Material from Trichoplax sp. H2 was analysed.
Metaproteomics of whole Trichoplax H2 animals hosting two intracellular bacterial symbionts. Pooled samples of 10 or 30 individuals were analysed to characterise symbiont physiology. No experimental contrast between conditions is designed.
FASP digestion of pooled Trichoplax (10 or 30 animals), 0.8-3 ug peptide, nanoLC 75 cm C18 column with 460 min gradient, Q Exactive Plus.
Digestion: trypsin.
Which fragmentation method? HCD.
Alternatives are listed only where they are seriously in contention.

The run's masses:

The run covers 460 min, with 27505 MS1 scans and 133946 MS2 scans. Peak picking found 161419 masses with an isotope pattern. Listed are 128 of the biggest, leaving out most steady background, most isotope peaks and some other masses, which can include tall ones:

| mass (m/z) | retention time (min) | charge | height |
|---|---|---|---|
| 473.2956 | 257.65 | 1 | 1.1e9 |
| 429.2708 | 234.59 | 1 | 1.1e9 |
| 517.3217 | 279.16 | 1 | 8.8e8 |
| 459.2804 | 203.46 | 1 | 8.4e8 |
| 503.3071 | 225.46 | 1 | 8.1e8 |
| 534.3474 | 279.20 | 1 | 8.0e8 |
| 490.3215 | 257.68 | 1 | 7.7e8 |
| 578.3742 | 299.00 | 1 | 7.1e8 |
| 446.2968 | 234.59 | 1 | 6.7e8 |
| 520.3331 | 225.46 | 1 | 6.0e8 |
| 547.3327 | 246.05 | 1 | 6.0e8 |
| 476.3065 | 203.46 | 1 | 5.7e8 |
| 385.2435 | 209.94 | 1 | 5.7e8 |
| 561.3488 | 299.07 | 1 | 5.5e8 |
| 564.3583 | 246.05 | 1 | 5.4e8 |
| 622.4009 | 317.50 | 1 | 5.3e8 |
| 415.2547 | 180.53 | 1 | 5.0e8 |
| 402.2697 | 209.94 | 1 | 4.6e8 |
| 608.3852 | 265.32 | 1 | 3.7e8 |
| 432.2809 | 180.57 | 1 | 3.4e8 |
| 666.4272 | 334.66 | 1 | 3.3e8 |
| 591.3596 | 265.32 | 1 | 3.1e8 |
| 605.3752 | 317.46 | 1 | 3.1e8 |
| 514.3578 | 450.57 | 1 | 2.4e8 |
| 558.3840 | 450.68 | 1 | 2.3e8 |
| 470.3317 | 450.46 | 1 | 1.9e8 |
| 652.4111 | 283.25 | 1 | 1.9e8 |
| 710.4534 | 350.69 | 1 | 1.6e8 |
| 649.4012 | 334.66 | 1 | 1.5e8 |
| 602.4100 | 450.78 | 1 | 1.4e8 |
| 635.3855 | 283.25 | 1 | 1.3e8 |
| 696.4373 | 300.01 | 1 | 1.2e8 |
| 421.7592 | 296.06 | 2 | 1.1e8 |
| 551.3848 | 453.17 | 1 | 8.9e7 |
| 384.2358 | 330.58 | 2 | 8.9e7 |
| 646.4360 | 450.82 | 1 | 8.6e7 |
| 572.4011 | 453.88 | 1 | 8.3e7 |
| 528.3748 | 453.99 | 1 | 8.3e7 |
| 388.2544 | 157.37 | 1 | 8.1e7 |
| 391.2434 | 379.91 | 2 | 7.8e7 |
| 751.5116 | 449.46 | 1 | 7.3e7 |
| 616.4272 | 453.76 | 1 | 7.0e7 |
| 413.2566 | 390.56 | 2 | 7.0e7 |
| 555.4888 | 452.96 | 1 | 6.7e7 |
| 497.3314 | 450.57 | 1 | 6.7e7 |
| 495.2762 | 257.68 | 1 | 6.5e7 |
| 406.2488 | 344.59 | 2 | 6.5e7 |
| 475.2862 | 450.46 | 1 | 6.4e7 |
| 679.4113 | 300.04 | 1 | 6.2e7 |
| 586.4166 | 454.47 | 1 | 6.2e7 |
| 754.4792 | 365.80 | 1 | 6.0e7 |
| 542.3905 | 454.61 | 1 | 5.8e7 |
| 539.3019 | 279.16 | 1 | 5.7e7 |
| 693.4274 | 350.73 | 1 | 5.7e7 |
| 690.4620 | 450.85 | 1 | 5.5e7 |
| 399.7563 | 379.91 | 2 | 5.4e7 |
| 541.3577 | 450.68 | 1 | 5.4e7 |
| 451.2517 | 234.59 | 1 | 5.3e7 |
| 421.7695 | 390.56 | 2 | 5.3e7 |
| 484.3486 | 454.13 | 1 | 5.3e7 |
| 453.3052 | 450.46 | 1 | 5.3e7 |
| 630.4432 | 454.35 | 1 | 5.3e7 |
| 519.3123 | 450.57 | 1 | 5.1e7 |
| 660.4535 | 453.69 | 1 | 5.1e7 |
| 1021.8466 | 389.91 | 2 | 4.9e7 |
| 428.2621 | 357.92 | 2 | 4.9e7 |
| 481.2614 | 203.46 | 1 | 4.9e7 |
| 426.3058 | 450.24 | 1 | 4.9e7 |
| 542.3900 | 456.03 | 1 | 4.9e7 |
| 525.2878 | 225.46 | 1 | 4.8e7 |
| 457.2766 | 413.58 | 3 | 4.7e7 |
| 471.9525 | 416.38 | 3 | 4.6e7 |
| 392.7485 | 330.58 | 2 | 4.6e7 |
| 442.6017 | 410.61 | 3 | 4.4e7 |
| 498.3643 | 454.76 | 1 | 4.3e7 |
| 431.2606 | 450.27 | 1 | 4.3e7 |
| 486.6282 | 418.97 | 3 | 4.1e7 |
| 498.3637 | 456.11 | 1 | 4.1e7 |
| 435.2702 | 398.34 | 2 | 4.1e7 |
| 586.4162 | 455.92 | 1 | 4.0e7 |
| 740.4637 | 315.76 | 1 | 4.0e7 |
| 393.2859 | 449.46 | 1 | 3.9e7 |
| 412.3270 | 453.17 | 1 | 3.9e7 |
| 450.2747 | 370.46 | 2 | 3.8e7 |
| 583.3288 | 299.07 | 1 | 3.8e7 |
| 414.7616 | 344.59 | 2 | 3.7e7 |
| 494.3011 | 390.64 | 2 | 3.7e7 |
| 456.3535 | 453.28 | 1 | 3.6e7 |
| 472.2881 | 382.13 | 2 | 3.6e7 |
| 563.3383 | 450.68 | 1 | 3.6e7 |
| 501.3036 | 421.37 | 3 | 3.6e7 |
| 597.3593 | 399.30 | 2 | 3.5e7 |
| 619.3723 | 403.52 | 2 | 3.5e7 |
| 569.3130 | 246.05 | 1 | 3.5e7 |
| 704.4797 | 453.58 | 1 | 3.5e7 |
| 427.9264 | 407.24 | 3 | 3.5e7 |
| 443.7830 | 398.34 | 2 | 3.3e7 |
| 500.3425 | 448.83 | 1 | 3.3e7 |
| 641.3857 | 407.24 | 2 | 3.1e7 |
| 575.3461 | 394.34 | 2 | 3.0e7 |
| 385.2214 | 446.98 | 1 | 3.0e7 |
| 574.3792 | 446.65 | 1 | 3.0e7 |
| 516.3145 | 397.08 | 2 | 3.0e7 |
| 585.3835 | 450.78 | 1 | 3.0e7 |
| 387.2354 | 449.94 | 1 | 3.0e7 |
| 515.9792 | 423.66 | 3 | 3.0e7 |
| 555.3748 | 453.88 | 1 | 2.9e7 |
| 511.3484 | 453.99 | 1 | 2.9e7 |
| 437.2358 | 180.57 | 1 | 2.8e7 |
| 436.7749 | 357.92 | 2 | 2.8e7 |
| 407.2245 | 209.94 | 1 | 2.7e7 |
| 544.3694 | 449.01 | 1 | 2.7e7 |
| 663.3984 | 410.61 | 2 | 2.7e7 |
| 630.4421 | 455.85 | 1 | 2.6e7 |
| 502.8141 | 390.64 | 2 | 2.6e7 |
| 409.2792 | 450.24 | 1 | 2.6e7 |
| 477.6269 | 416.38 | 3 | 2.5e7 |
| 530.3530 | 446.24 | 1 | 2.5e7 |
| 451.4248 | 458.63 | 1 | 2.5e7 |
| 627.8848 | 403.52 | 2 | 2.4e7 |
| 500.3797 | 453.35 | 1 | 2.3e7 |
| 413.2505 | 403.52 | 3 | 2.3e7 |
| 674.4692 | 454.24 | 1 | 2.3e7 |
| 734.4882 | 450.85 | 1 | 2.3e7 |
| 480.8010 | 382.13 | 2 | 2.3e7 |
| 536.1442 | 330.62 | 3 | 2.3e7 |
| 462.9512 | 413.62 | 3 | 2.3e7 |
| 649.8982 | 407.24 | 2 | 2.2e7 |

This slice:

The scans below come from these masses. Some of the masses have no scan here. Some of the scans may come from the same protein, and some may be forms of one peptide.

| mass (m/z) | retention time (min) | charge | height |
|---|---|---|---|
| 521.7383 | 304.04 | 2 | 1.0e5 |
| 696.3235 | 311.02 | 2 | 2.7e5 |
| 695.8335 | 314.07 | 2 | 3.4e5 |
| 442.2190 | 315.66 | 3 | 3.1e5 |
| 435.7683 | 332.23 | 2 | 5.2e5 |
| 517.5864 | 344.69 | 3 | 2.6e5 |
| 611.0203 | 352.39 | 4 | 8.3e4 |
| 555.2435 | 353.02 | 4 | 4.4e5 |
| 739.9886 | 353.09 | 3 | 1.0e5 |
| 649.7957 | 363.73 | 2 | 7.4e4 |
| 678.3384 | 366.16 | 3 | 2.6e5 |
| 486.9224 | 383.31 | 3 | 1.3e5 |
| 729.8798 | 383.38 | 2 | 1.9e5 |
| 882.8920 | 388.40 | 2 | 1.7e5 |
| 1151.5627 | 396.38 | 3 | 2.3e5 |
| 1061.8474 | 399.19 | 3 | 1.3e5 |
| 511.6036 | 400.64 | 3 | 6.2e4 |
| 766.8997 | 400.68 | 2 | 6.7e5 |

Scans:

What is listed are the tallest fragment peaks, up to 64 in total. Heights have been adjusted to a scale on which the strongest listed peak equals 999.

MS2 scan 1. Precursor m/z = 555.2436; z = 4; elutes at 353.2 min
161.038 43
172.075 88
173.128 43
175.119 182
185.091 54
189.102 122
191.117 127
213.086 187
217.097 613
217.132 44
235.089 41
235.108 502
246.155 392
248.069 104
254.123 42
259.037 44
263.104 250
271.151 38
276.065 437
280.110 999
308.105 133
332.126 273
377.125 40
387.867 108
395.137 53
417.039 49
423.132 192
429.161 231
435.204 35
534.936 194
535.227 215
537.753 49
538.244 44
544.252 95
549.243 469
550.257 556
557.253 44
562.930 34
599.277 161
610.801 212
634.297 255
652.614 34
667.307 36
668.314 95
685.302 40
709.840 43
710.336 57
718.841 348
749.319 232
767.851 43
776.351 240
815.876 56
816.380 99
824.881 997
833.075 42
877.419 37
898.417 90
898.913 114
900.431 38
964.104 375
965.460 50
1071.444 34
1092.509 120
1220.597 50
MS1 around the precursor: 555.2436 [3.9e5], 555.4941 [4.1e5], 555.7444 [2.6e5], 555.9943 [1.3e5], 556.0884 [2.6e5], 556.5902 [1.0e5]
Hits:
- FN[+0.9840]C[+57.0215]FPDTDKQSKDVC[+57.0215]EAR (0.90)
Fragment matches:
175.119 → y1
246.155 → y2
535.227 → y4
634.297 → y5
749.319 → y6
877.419 → y7
1092.509 → y9
1220.597 → y10
610.801 → y10^2+
668.314 → y11^2+
718.841 → y12^2+
776.351 → y13^2+
824.881 → y14^2+
550.257 → y14^3+
898.417 → y15^2+
599.277 → y15^3+
652.614 → y16^3+
263.104 → b2
423.132 → b3
537.753 → y9-H2O^2+
538.244 → y9-NH3^2+
709.840 → y12-H2O^2+
710.336 → y12-NH3^2+
767.851 → y13-NH3^2+
815.876 → y14-H2O^2+
816.380 → y14-NH3^2+
235.108 → a2
395.137 → a3
185.091 → int(PD-CO)
213.086 → int(PD)
248.069 → int(N[+0.9840]C[+57.0215]-CO)
276.065 → int(N[+0.9840]C[+57.0215])
280.110 → int(C[+57.0215]F-CO)
308.105 → int(C[+57.0215]F)
429.161 → int(PDTD)
557.253 → int(PDTDK)
898.913 → y15^2+ isotope

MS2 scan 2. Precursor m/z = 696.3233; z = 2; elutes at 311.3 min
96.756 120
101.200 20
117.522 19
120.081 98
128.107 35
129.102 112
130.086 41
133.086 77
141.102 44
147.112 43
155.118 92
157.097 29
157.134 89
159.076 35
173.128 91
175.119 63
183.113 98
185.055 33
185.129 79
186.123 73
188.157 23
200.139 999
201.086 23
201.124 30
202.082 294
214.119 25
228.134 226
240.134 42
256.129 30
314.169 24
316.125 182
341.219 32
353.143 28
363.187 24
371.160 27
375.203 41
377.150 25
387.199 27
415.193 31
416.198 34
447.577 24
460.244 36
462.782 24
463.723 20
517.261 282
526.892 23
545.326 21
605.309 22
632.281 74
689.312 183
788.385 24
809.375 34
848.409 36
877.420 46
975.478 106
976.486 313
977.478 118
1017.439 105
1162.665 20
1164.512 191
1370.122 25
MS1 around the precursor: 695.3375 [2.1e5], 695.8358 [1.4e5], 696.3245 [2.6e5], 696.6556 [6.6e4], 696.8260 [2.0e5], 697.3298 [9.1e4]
Hits:
- NIFDNVGN[+0.9840]GPSEK (0.99)
Fragment matches:
147.112 → y1
363.187 → y3
460.244 → y4
517.261 → y5
632.281 → y6
689.312 → y7
788.385 → y8
1017.439 → y10
1164.512 → y11
228.134 → b2
375.203 → b3
129.102 → y1-H2O
130.086 → y1-NH3
200.139 → a2
157.097 → int(VG)
186.123 → int(NV-CO)
214.119 → int(NV)
120.081 → Imm-F

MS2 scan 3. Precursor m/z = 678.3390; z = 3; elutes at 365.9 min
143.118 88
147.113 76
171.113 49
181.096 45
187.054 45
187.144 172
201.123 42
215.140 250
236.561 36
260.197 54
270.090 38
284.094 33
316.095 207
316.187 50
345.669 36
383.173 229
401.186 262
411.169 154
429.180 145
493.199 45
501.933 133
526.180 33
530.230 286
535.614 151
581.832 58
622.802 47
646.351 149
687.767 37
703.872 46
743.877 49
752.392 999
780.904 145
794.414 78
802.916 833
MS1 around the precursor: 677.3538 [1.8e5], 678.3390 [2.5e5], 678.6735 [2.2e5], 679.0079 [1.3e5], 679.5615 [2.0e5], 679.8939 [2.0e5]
Hits:
- C[+39.9949]ATITPDEKRVEEFNLK (0.70)
- anything else (0.30)
Fragment matches:
147.113 → y1
260.197 → y2
581.832 → y9^2+
646.351 → y10^2+
703.872 → y11^2+
752.392 → y12^2+
802.916 → y13^2+
316.095 → b3
429.180 → b4
530.230 → b5
743.877 → y12-NH3^2+
411.169 → b4-H2O
187.054 → a2
401.186 → a4
187.144 → int(TI-CO)
215.140 → int(TI)
316.187 → int(TIT)

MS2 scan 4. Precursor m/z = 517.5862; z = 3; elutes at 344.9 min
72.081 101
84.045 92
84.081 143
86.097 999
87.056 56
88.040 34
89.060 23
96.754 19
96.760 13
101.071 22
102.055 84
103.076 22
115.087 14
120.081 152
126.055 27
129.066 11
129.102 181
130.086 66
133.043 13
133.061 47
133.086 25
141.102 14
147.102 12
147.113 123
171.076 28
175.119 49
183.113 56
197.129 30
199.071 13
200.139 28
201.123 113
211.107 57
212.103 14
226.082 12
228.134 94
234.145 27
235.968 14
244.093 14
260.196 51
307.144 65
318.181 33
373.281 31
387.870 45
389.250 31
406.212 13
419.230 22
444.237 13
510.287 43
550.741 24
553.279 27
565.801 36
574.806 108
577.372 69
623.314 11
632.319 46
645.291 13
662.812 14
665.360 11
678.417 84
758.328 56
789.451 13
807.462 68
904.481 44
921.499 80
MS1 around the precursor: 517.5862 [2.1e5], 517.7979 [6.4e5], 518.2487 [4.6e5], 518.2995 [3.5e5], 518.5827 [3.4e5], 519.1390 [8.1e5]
Hits:
- ESADERPTFETLR (0.99)
Fragment matches:
175.119 → y1
389.250 → y3
665.360 → y5
510.287 → y8^2+
574.806 → y9^2+
632.319 → y10^2+
565.801 → y9-H2O^2+
623.314 → y10-H2O^2+
199.071 → b2-H2O
102.055 → a1
84.045 → Imm-E-H2O
86.097 → Imm-L/I
88.040 → Imm-D
120.081 → Imm-F
Probable second peptide in the scan: INETGFLIK, charge 2, m/z 517.80; its peaks: y1 147.113, b2 228.134, y2 260.196, y3 373.281, y5 577.372, y6 678.417, y7 807.462, y8 921.499

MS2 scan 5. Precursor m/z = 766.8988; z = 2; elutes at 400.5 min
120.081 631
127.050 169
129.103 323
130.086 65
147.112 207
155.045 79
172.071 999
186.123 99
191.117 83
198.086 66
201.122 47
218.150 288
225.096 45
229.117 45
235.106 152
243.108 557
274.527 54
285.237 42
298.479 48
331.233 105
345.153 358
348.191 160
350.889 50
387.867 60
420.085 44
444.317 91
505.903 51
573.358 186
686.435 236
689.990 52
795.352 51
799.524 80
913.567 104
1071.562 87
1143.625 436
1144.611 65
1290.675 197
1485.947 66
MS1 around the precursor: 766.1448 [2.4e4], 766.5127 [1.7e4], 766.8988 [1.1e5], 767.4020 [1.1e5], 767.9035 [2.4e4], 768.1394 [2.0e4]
Hits:
- GNAFDDNLLELLAK (0.99)
Fragment matches:
147.112 → y1
218.150 → y2
331.233 → y3
444.317 → y4
573.358 → y5
799.524 → y7
913.567 → y8
1143.625 → y10
172.071 → b2
243.108 → b3
129.103 → y1-H2O
130.086 → y1-NH3
201.122 → y2-NH3
155.045 → b2-NH3
225.096 → b3-H2O
120.081 → Imm-F

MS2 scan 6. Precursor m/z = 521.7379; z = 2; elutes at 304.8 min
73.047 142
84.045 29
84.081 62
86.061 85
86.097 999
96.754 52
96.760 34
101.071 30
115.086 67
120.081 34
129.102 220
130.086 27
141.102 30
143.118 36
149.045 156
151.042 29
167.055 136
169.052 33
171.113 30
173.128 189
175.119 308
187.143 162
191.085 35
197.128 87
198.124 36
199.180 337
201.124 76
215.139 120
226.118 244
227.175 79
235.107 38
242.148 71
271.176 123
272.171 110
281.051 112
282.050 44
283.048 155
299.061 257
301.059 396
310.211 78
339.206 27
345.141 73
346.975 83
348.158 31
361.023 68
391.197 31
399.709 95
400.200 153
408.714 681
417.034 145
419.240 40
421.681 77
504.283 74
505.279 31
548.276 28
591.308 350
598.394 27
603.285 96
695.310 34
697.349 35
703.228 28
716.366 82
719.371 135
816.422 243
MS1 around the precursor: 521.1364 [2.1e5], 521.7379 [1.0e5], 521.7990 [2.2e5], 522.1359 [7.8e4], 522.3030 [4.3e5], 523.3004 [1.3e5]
Hits:
- SLM[+15.9949]M[+15.9949]EFPR (0.99)
Fragment matches:
175.119 → y1
272.171 → y2
419.240 → y3
548.276 → y4
695.310 → y5
421.681 → y6^2+
201.124 → b2
348.158 → b3
173.128 → a2
84.045 → Imm-E-H2O
86.097 → Imm-L/I
120.081 → Imm-F

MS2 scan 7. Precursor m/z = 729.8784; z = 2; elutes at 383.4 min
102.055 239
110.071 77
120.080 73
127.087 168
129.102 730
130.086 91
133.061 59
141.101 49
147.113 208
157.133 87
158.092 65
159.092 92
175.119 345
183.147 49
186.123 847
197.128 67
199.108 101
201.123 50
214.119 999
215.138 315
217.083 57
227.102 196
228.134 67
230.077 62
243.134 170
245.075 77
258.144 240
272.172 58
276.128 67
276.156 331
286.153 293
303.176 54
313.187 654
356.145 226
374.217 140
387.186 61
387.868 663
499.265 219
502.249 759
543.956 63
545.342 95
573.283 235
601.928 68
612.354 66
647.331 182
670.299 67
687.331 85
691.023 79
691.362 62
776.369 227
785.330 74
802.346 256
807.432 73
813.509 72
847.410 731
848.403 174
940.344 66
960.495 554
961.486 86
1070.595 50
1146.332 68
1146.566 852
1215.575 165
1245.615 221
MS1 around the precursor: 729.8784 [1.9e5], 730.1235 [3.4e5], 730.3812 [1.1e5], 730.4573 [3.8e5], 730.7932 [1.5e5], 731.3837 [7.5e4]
Hits:
- NVVWIAEC[+57.0215]IAQR (0.99)
Fragment matches:
175.119 → y1
303.176 → y2
374.217 → y3
647.331 → y5
776.369 → y6
847.410 → y7
960.495 → y8
1146.566 → y9
214.119 → b2
313.187 → b3
499.265 → b4
612.354 → b5
158.092 → y1-NH3
286.153 → y2-NH3
186.123 → a2
102.055 → Imm-E
159.092 → Imm-W

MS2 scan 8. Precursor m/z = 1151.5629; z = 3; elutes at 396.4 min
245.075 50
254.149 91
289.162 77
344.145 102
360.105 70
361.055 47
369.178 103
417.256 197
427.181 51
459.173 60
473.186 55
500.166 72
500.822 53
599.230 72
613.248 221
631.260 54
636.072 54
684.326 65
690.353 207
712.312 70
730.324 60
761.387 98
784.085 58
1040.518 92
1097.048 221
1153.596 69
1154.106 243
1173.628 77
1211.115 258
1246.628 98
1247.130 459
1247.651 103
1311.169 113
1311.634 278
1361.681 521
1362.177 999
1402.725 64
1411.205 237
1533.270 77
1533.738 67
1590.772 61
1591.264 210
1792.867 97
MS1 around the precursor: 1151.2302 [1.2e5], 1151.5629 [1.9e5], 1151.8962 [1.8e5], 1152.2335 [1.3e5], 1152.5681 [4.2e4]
Hits:
- GTIDDEVTEADIISTVEFNQTGELLATGDKGGR with an M+1 precursor (0.99)
Fragment matches:
289.162 → y3
417.256 → y4
690.353 → y7
761.387 → y8
1173.628 → y12
1402.725 → y14
1792.867 → y17
1040.518 → y20^2+
1097.048 → y21^2+
1153.596 → y22^2+
1211.115 → y23^2+
1246.628 → y24^2+
1311.169 → y25^2+
1361.681 → y26^2+
1411.205 → y27^2+
1533.270 → y29^2+
1590.772 → y30^2+
631.260 → b6
730.324 → b7
254.149 → b3-H2O
369.178 → b4-H2O
613.248 → b6-H2O
712.312 → b7-H2O
245.075 → int(DE)
344.145 → int(IDD)
360.105 → int(DDE)
459.173 → int(DDEV)
473.186 → int(IDDE)
1154.106 → y22^2+ isotope
1247.130 → y24^2+ isotope
1362.177 → y26^2+ isotope
1591.264 → y30^2+ isotope

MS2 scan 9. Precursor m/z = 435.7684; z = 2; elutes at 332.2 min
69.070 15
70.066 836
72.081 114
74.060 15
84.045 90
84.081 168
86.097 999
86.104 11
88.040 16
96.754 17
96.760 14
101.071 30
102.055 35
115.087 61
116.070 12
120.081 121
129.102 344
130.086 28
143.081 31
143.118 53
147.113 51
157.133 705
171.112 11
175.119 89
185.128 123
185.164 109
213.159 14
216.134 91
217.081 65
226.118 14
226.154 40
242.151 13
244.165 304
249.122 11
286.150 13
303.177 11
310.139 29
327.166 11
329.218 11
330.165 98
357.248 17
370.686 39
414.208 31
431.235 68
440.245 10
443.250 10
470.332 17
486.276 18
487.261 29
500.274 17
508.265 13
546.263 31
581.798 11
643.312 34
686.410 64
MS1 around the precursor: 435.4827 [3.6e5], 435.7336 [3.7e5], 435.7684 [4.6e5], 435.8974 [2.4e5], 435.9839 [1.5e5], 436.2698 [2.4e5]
Hits:
- AISELLPK (0.95)
Fragment matches:
147.113 → y1
244.165 → y2
357.248 → y3
470.332 → y4
686.410 → y6
185.128 → b2
129.102 → y1-H2O
130.086 → y1-NH3
226.154 → y2-H2O
157.133 → a2
217.081 → int(SE)
330.165 → int(ISE)
443.250 → int(ISEL)
70.066 → Imm-P
84.045 → Imm-E-H2O
84.081 → Imm-K-NH3
86.097 → Imm-L/I
102.055 → Imm-E
Probable second peptide in the scan: SKIQDKEGIPPDQQR, charge 4, m/z 435.48; its peaks: y1 175.119, b2 216.134, y2 303.177, b3 329.218, y3 431.235, y4 546.263, y5 643.312

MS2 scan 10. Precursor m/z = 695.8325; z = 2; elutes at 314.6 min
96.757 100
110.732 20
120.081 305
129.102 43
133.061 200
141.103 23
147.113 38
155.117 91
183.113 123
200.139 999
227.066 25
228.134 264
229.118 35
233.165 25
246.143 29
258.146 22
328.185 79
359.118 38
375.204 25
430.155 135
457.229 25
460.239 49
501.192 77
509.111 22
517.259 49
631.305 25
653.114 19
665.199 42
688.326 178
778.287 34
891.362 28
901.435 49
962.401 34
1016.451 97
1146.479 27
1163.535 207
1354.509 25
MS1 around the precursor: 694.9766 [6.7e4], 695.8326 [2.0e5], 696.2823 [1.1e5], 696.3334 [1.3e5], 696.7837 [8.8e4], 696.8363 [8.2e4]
Relative to scan 2, this peptide measures about 0.98 Da lighter. Recurring here: that scan's b2, b3, y1, y4 and y5. Shifted by that mass: scan 2's y6 to 631.305, y7 to 688.326, y10 to 1016.451, y11 to 1163.535.
Hits:
- NIFDNVGNGPSEK (0.99)
Fragment matches:
147.113 → y1
460.239 → y4
517.259 → y5
631.305 → y6
688.326 → y7
901.435 → y9
1016.451 → y10
1163.535 → y11
228.134 → b2
375.204 → b3
129.102 → y1-H2O
258.146 → y2-H2O
200.139 → a2
120.081 → Imm-F

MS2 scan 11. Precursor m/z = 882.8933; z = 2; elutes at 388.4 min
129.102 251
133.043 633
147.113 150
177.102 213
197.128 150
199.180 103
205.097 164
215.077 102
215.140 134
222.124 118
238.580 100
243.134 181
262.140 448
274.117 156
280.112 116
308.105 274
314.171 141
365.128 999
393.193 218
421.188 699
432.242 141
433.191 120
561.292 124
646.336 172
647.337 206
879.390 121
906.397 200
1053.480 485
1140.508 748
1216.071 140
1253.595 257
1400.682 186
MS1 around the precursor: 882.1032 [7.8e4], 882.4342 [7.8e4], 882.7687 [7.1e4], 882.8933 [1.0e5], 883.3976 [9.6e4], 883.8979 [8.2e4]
Hits:
- GFC[+57.0215]FLSFDTEEAVDK (0.99)
Fragment matches:
147.113 → y1
262.140 → y2
432.242 → y4
561.292 → y5
906.397 → y8
1053.480 → y9
1140.508 → y10
1253.595 → y11
1400.682 → y12
205.097 → b2
365.128 → b3
129.102 → y1-H2O
177.102 → a2
280.112 → int(FC[+57.0215]-CO)
308.105 → int(FC[+57.0215])
421.188 → int(C[+57.0215]FL)
133.043 → Imm-C(cam)

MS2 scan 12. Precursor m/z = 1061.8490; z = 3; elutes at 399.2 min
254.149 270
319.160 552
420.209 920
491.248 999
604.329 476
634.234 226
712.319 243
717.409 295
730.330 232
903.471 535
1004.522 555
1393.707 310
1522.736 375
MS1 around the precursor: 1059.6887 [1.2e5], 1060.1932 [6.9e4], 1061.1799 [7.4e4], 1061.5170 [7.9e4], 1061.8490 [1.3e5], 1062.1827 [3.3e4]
Hits:
- GTIDDEVTEADIISTVEFNQTGELLATGDK with an M+2 precursor (0.90)
Fragment matches:
319.160 → y3
420.209 → y4
491.248 → y5
604.329 → y6
717.409 → y7
903.471 → y9
1004.522 → y10
1393.707 → y13
1522.736 → y14
730.330 → b7
254.149 → b3-H2O
712.319 → b7-H2O

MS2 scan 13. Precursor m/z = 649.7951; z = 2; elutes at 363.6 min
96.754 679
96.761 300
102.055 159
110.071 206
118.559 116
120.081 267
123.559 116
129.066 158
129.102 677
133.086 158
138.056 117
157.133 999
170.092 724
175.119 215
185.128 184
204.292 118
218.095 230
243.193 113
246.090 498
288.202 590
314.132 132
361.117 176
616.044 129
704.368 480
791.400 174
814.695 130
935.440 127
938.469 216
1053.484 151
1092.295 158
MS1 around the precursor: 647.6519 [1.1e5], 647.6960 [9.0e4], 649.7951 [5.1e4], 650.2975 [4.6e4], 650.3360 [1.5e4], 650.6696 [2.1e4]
Hits:
- NMDFSPGFDIR (0.99)
Fragment matches:
175.119 → y1
288.202 → y2
704.368 → y6
791.400 → y7
938.469 → y8
1053.484 → y9
246.090 → b2
361.117 → b3
218.095 → a2
120.081 → Imm-F

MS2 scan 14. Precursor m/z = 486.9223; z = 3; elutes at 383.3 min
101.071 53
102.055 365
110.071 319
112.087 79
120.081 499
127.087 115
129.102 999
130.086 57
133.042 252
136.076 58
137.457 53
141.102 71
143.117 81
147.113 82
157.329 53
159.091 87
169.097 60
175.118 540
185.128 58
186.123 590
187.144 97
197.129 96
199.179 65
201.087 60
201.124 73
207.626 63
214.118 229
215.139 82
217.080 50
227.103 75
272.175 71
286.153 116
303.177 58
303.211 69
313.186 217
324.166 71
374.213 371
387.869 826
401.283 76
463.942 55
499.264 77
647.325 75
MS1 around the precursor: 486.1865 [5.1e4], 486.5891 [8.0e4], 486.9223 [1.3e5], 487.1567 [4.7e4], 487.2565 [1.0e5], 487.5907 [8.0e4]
Same neutral mass as scan 7, in a different charge state and at about the same time. Recurring here: scan 7's b2, b3, b4, y1, y2, y3 and y5.
Hits:
- NVVWIAEC[+57.0215]IAQR (0.99)
Fragment matches:
175.118 → y1
303.177 → y2
374.213 → y3
647.325 → y5
324.166 → y5^2+
214.118 → b2
313.186 → b3
499.264 → b4
286.153 → y2-NH3
186.123 → a2
101.071 → Imm-Q
102.055 → Imm-E
112.087 → Imm-R-NH3
133.042 → Imm-C(cam)
159.091 → Imm-W

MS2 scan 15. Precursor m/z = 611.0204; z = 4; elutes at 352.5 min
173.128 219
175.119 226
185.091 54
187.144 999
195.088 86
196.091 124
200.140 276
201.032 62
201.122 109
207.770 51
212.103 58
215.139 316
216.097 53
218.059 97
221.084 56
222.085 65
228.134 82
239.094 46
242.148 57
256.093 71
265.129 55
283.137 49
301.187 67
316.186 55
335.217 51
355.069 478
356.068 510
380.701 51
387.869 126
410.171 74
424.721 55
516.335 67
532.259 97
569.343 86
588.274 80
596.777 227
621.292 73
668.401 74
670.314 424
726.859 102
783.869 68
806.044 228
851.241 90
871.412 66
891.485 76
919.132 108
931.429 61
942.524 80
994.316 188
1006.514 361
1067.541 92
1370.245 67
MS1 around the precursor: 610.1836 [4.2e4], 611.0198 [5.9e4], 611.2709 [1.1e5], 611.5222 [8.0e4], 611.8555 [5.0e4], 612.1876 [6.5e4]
Hits:
- GC[+57.0215]EESPNTNLFETDTDDGRKR (0.90)
Fragment matches:
175.119 → y1
516.335 → y4
316.186 → y5^2+
532.259 → y9^2+
596.777 → y10^2+
670.314 → y11^2+
726.859 → y12^2+
218.059 → b2
931.429 → y16-NH3^2+

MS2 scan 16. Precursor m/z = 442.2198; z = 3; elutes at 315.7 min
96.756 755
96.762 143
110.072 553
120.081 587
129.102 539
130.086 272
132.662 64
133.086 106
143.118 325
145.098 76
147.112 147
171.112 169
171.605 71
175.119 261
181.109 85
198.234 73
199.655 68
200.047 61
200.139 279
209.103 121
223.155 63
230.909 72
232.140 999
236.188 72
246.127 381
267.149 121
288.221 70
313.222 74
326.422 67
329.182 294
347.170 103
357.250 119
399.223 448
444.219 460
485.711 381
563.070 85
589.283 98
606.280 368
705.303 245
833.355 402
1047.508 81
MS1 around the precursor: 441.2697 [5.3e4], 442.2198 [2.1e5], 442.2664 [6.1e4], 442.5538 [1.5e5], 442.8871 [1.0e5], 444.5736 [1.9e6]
Hits: unknown

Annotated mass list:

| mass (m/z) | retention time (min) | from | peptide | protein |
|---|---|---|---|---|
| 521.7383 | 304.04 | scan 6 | SLM[+15.9949]M[+15.9949]EFPR | P-type domain-containing protein (B3RWC4) |
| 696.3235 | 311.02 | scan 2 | NIFDNVGN[+0.9840]GPSEK | V-type proton ATPase subunit (B3RJ29) |
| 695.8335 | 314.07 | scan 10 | NIFDNVGNGPSEK | V-type proton ATPase subunit (B3RJ29) |
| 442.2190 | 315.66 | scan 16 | unlabelled | - |
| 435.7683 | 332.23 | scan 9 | AISELLPK | V-type proton ATPase subunit (B3RJ29) |
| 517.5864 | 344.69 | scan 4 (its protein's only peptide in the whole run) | ESADERPTFETLR | non-specific protein-tyrosine kinase (B3S2E4) (rests on one peptide) |
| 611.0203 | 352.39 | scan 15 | GC[+57.0215]EESPNTNLFETDTDDGRKR | PCI domain-containing protein (B3RNB0) |
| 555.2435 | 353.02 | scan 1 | FN[+0.9840]C[+57.0215]FPDTDKQSKDVC[+57.0215]EAR | P-type domain-containing protein (B3RWC4) |
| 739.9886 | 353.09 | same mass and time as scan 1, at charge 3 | FN[+0.9840]C[+57.0215]FPDTDKQSKDVC[+57.0215]EAR | P-type domain-containing protein (B3RWC4) |
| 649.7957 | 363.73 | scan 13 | NMDFSPGFDIR | Methyltransferase domain-containing protein (B3RXA4) |
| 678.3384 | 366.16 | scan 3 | C[+39.9949]ATITPDEKRVEEFNLK (uncertain) | Isocitrate dehydrogenase [NADP] (B3RKG9), if the peptide is right |
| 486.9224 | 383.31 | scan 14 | NVVWIAEC[+57.0215]IAQR | V-type proton ATPase subunit (B3RJ29) |
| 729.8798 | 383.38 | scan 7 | NVVWIAEC[+57.0215]IAQR | V-type proton ATPase subunit (B3RJ29) |
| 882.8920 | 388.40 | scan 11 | GFC[+57.0215]FLSFDTEEAVDK | RRM domain-containing protein (B3RVS7) |
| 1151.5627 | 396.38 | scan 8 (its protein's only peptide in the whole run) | GTIDDEVTEADIISTVEFNQTGELLATGDKGGR with an M+1 precursor | Serine/threonine-protein phosphatase 2A 55 kDa regulatory subunit B (B3S3G1) (rests on one peptide) |
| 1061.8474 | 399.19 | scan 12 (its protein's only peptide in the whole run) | GTIDDEVTEADIISTVEFNQTGELLATGDK with an M+2 precursor | Serine/threonine-protein phosphatase 2A 55 kDa regulatory subunit B (B3S3G1) (rests on one peptide) |
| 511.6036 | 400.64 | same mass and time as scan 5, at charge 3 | GNAFDDNLLELLAK | Methyltransferase domain-containing protein (B3RXA4) |
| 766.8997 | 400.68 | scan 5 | GNAFDDNLLELLAK | Methyltransferase domain-containing protein (B3RXA4) |

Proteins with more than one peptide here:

- Scans 1 and 6: 2 peptides of P-type domain-containing protein (TRIADDRAFT_25103, B3RWC4, Trichoplax adhaerens). These scans cover residues 954-971 and 1595-1602 of its 1730 residues.
- Scans 2, 7, 9, 10 and 14: 3 peptides of V-type proton ATPase subunit (TRIADDRAFT_37067, B3RJ29, Trichoplax adhaerens). These scans cover residues 120-127, 275-287 and 327-338 of its 350 residues.
- Scans 5 and 13: 2 peptides of Methyltransferase domain-containing protein (TRIADDRAFT_56139, B3RXA4, Trichoplax adhaerens). These scans cover residues 72-82 and 146-159 of its 378 residues.
- Scans 8 and 12: 2 peptides of Serine/threonine-protein phosphatase 2A 55 kDa regulatory subunit B (TRIADDRAFT_50614, B3S3G1, Trichoplax adhaerens). These scans cover residues 10-42 of its 437 residues.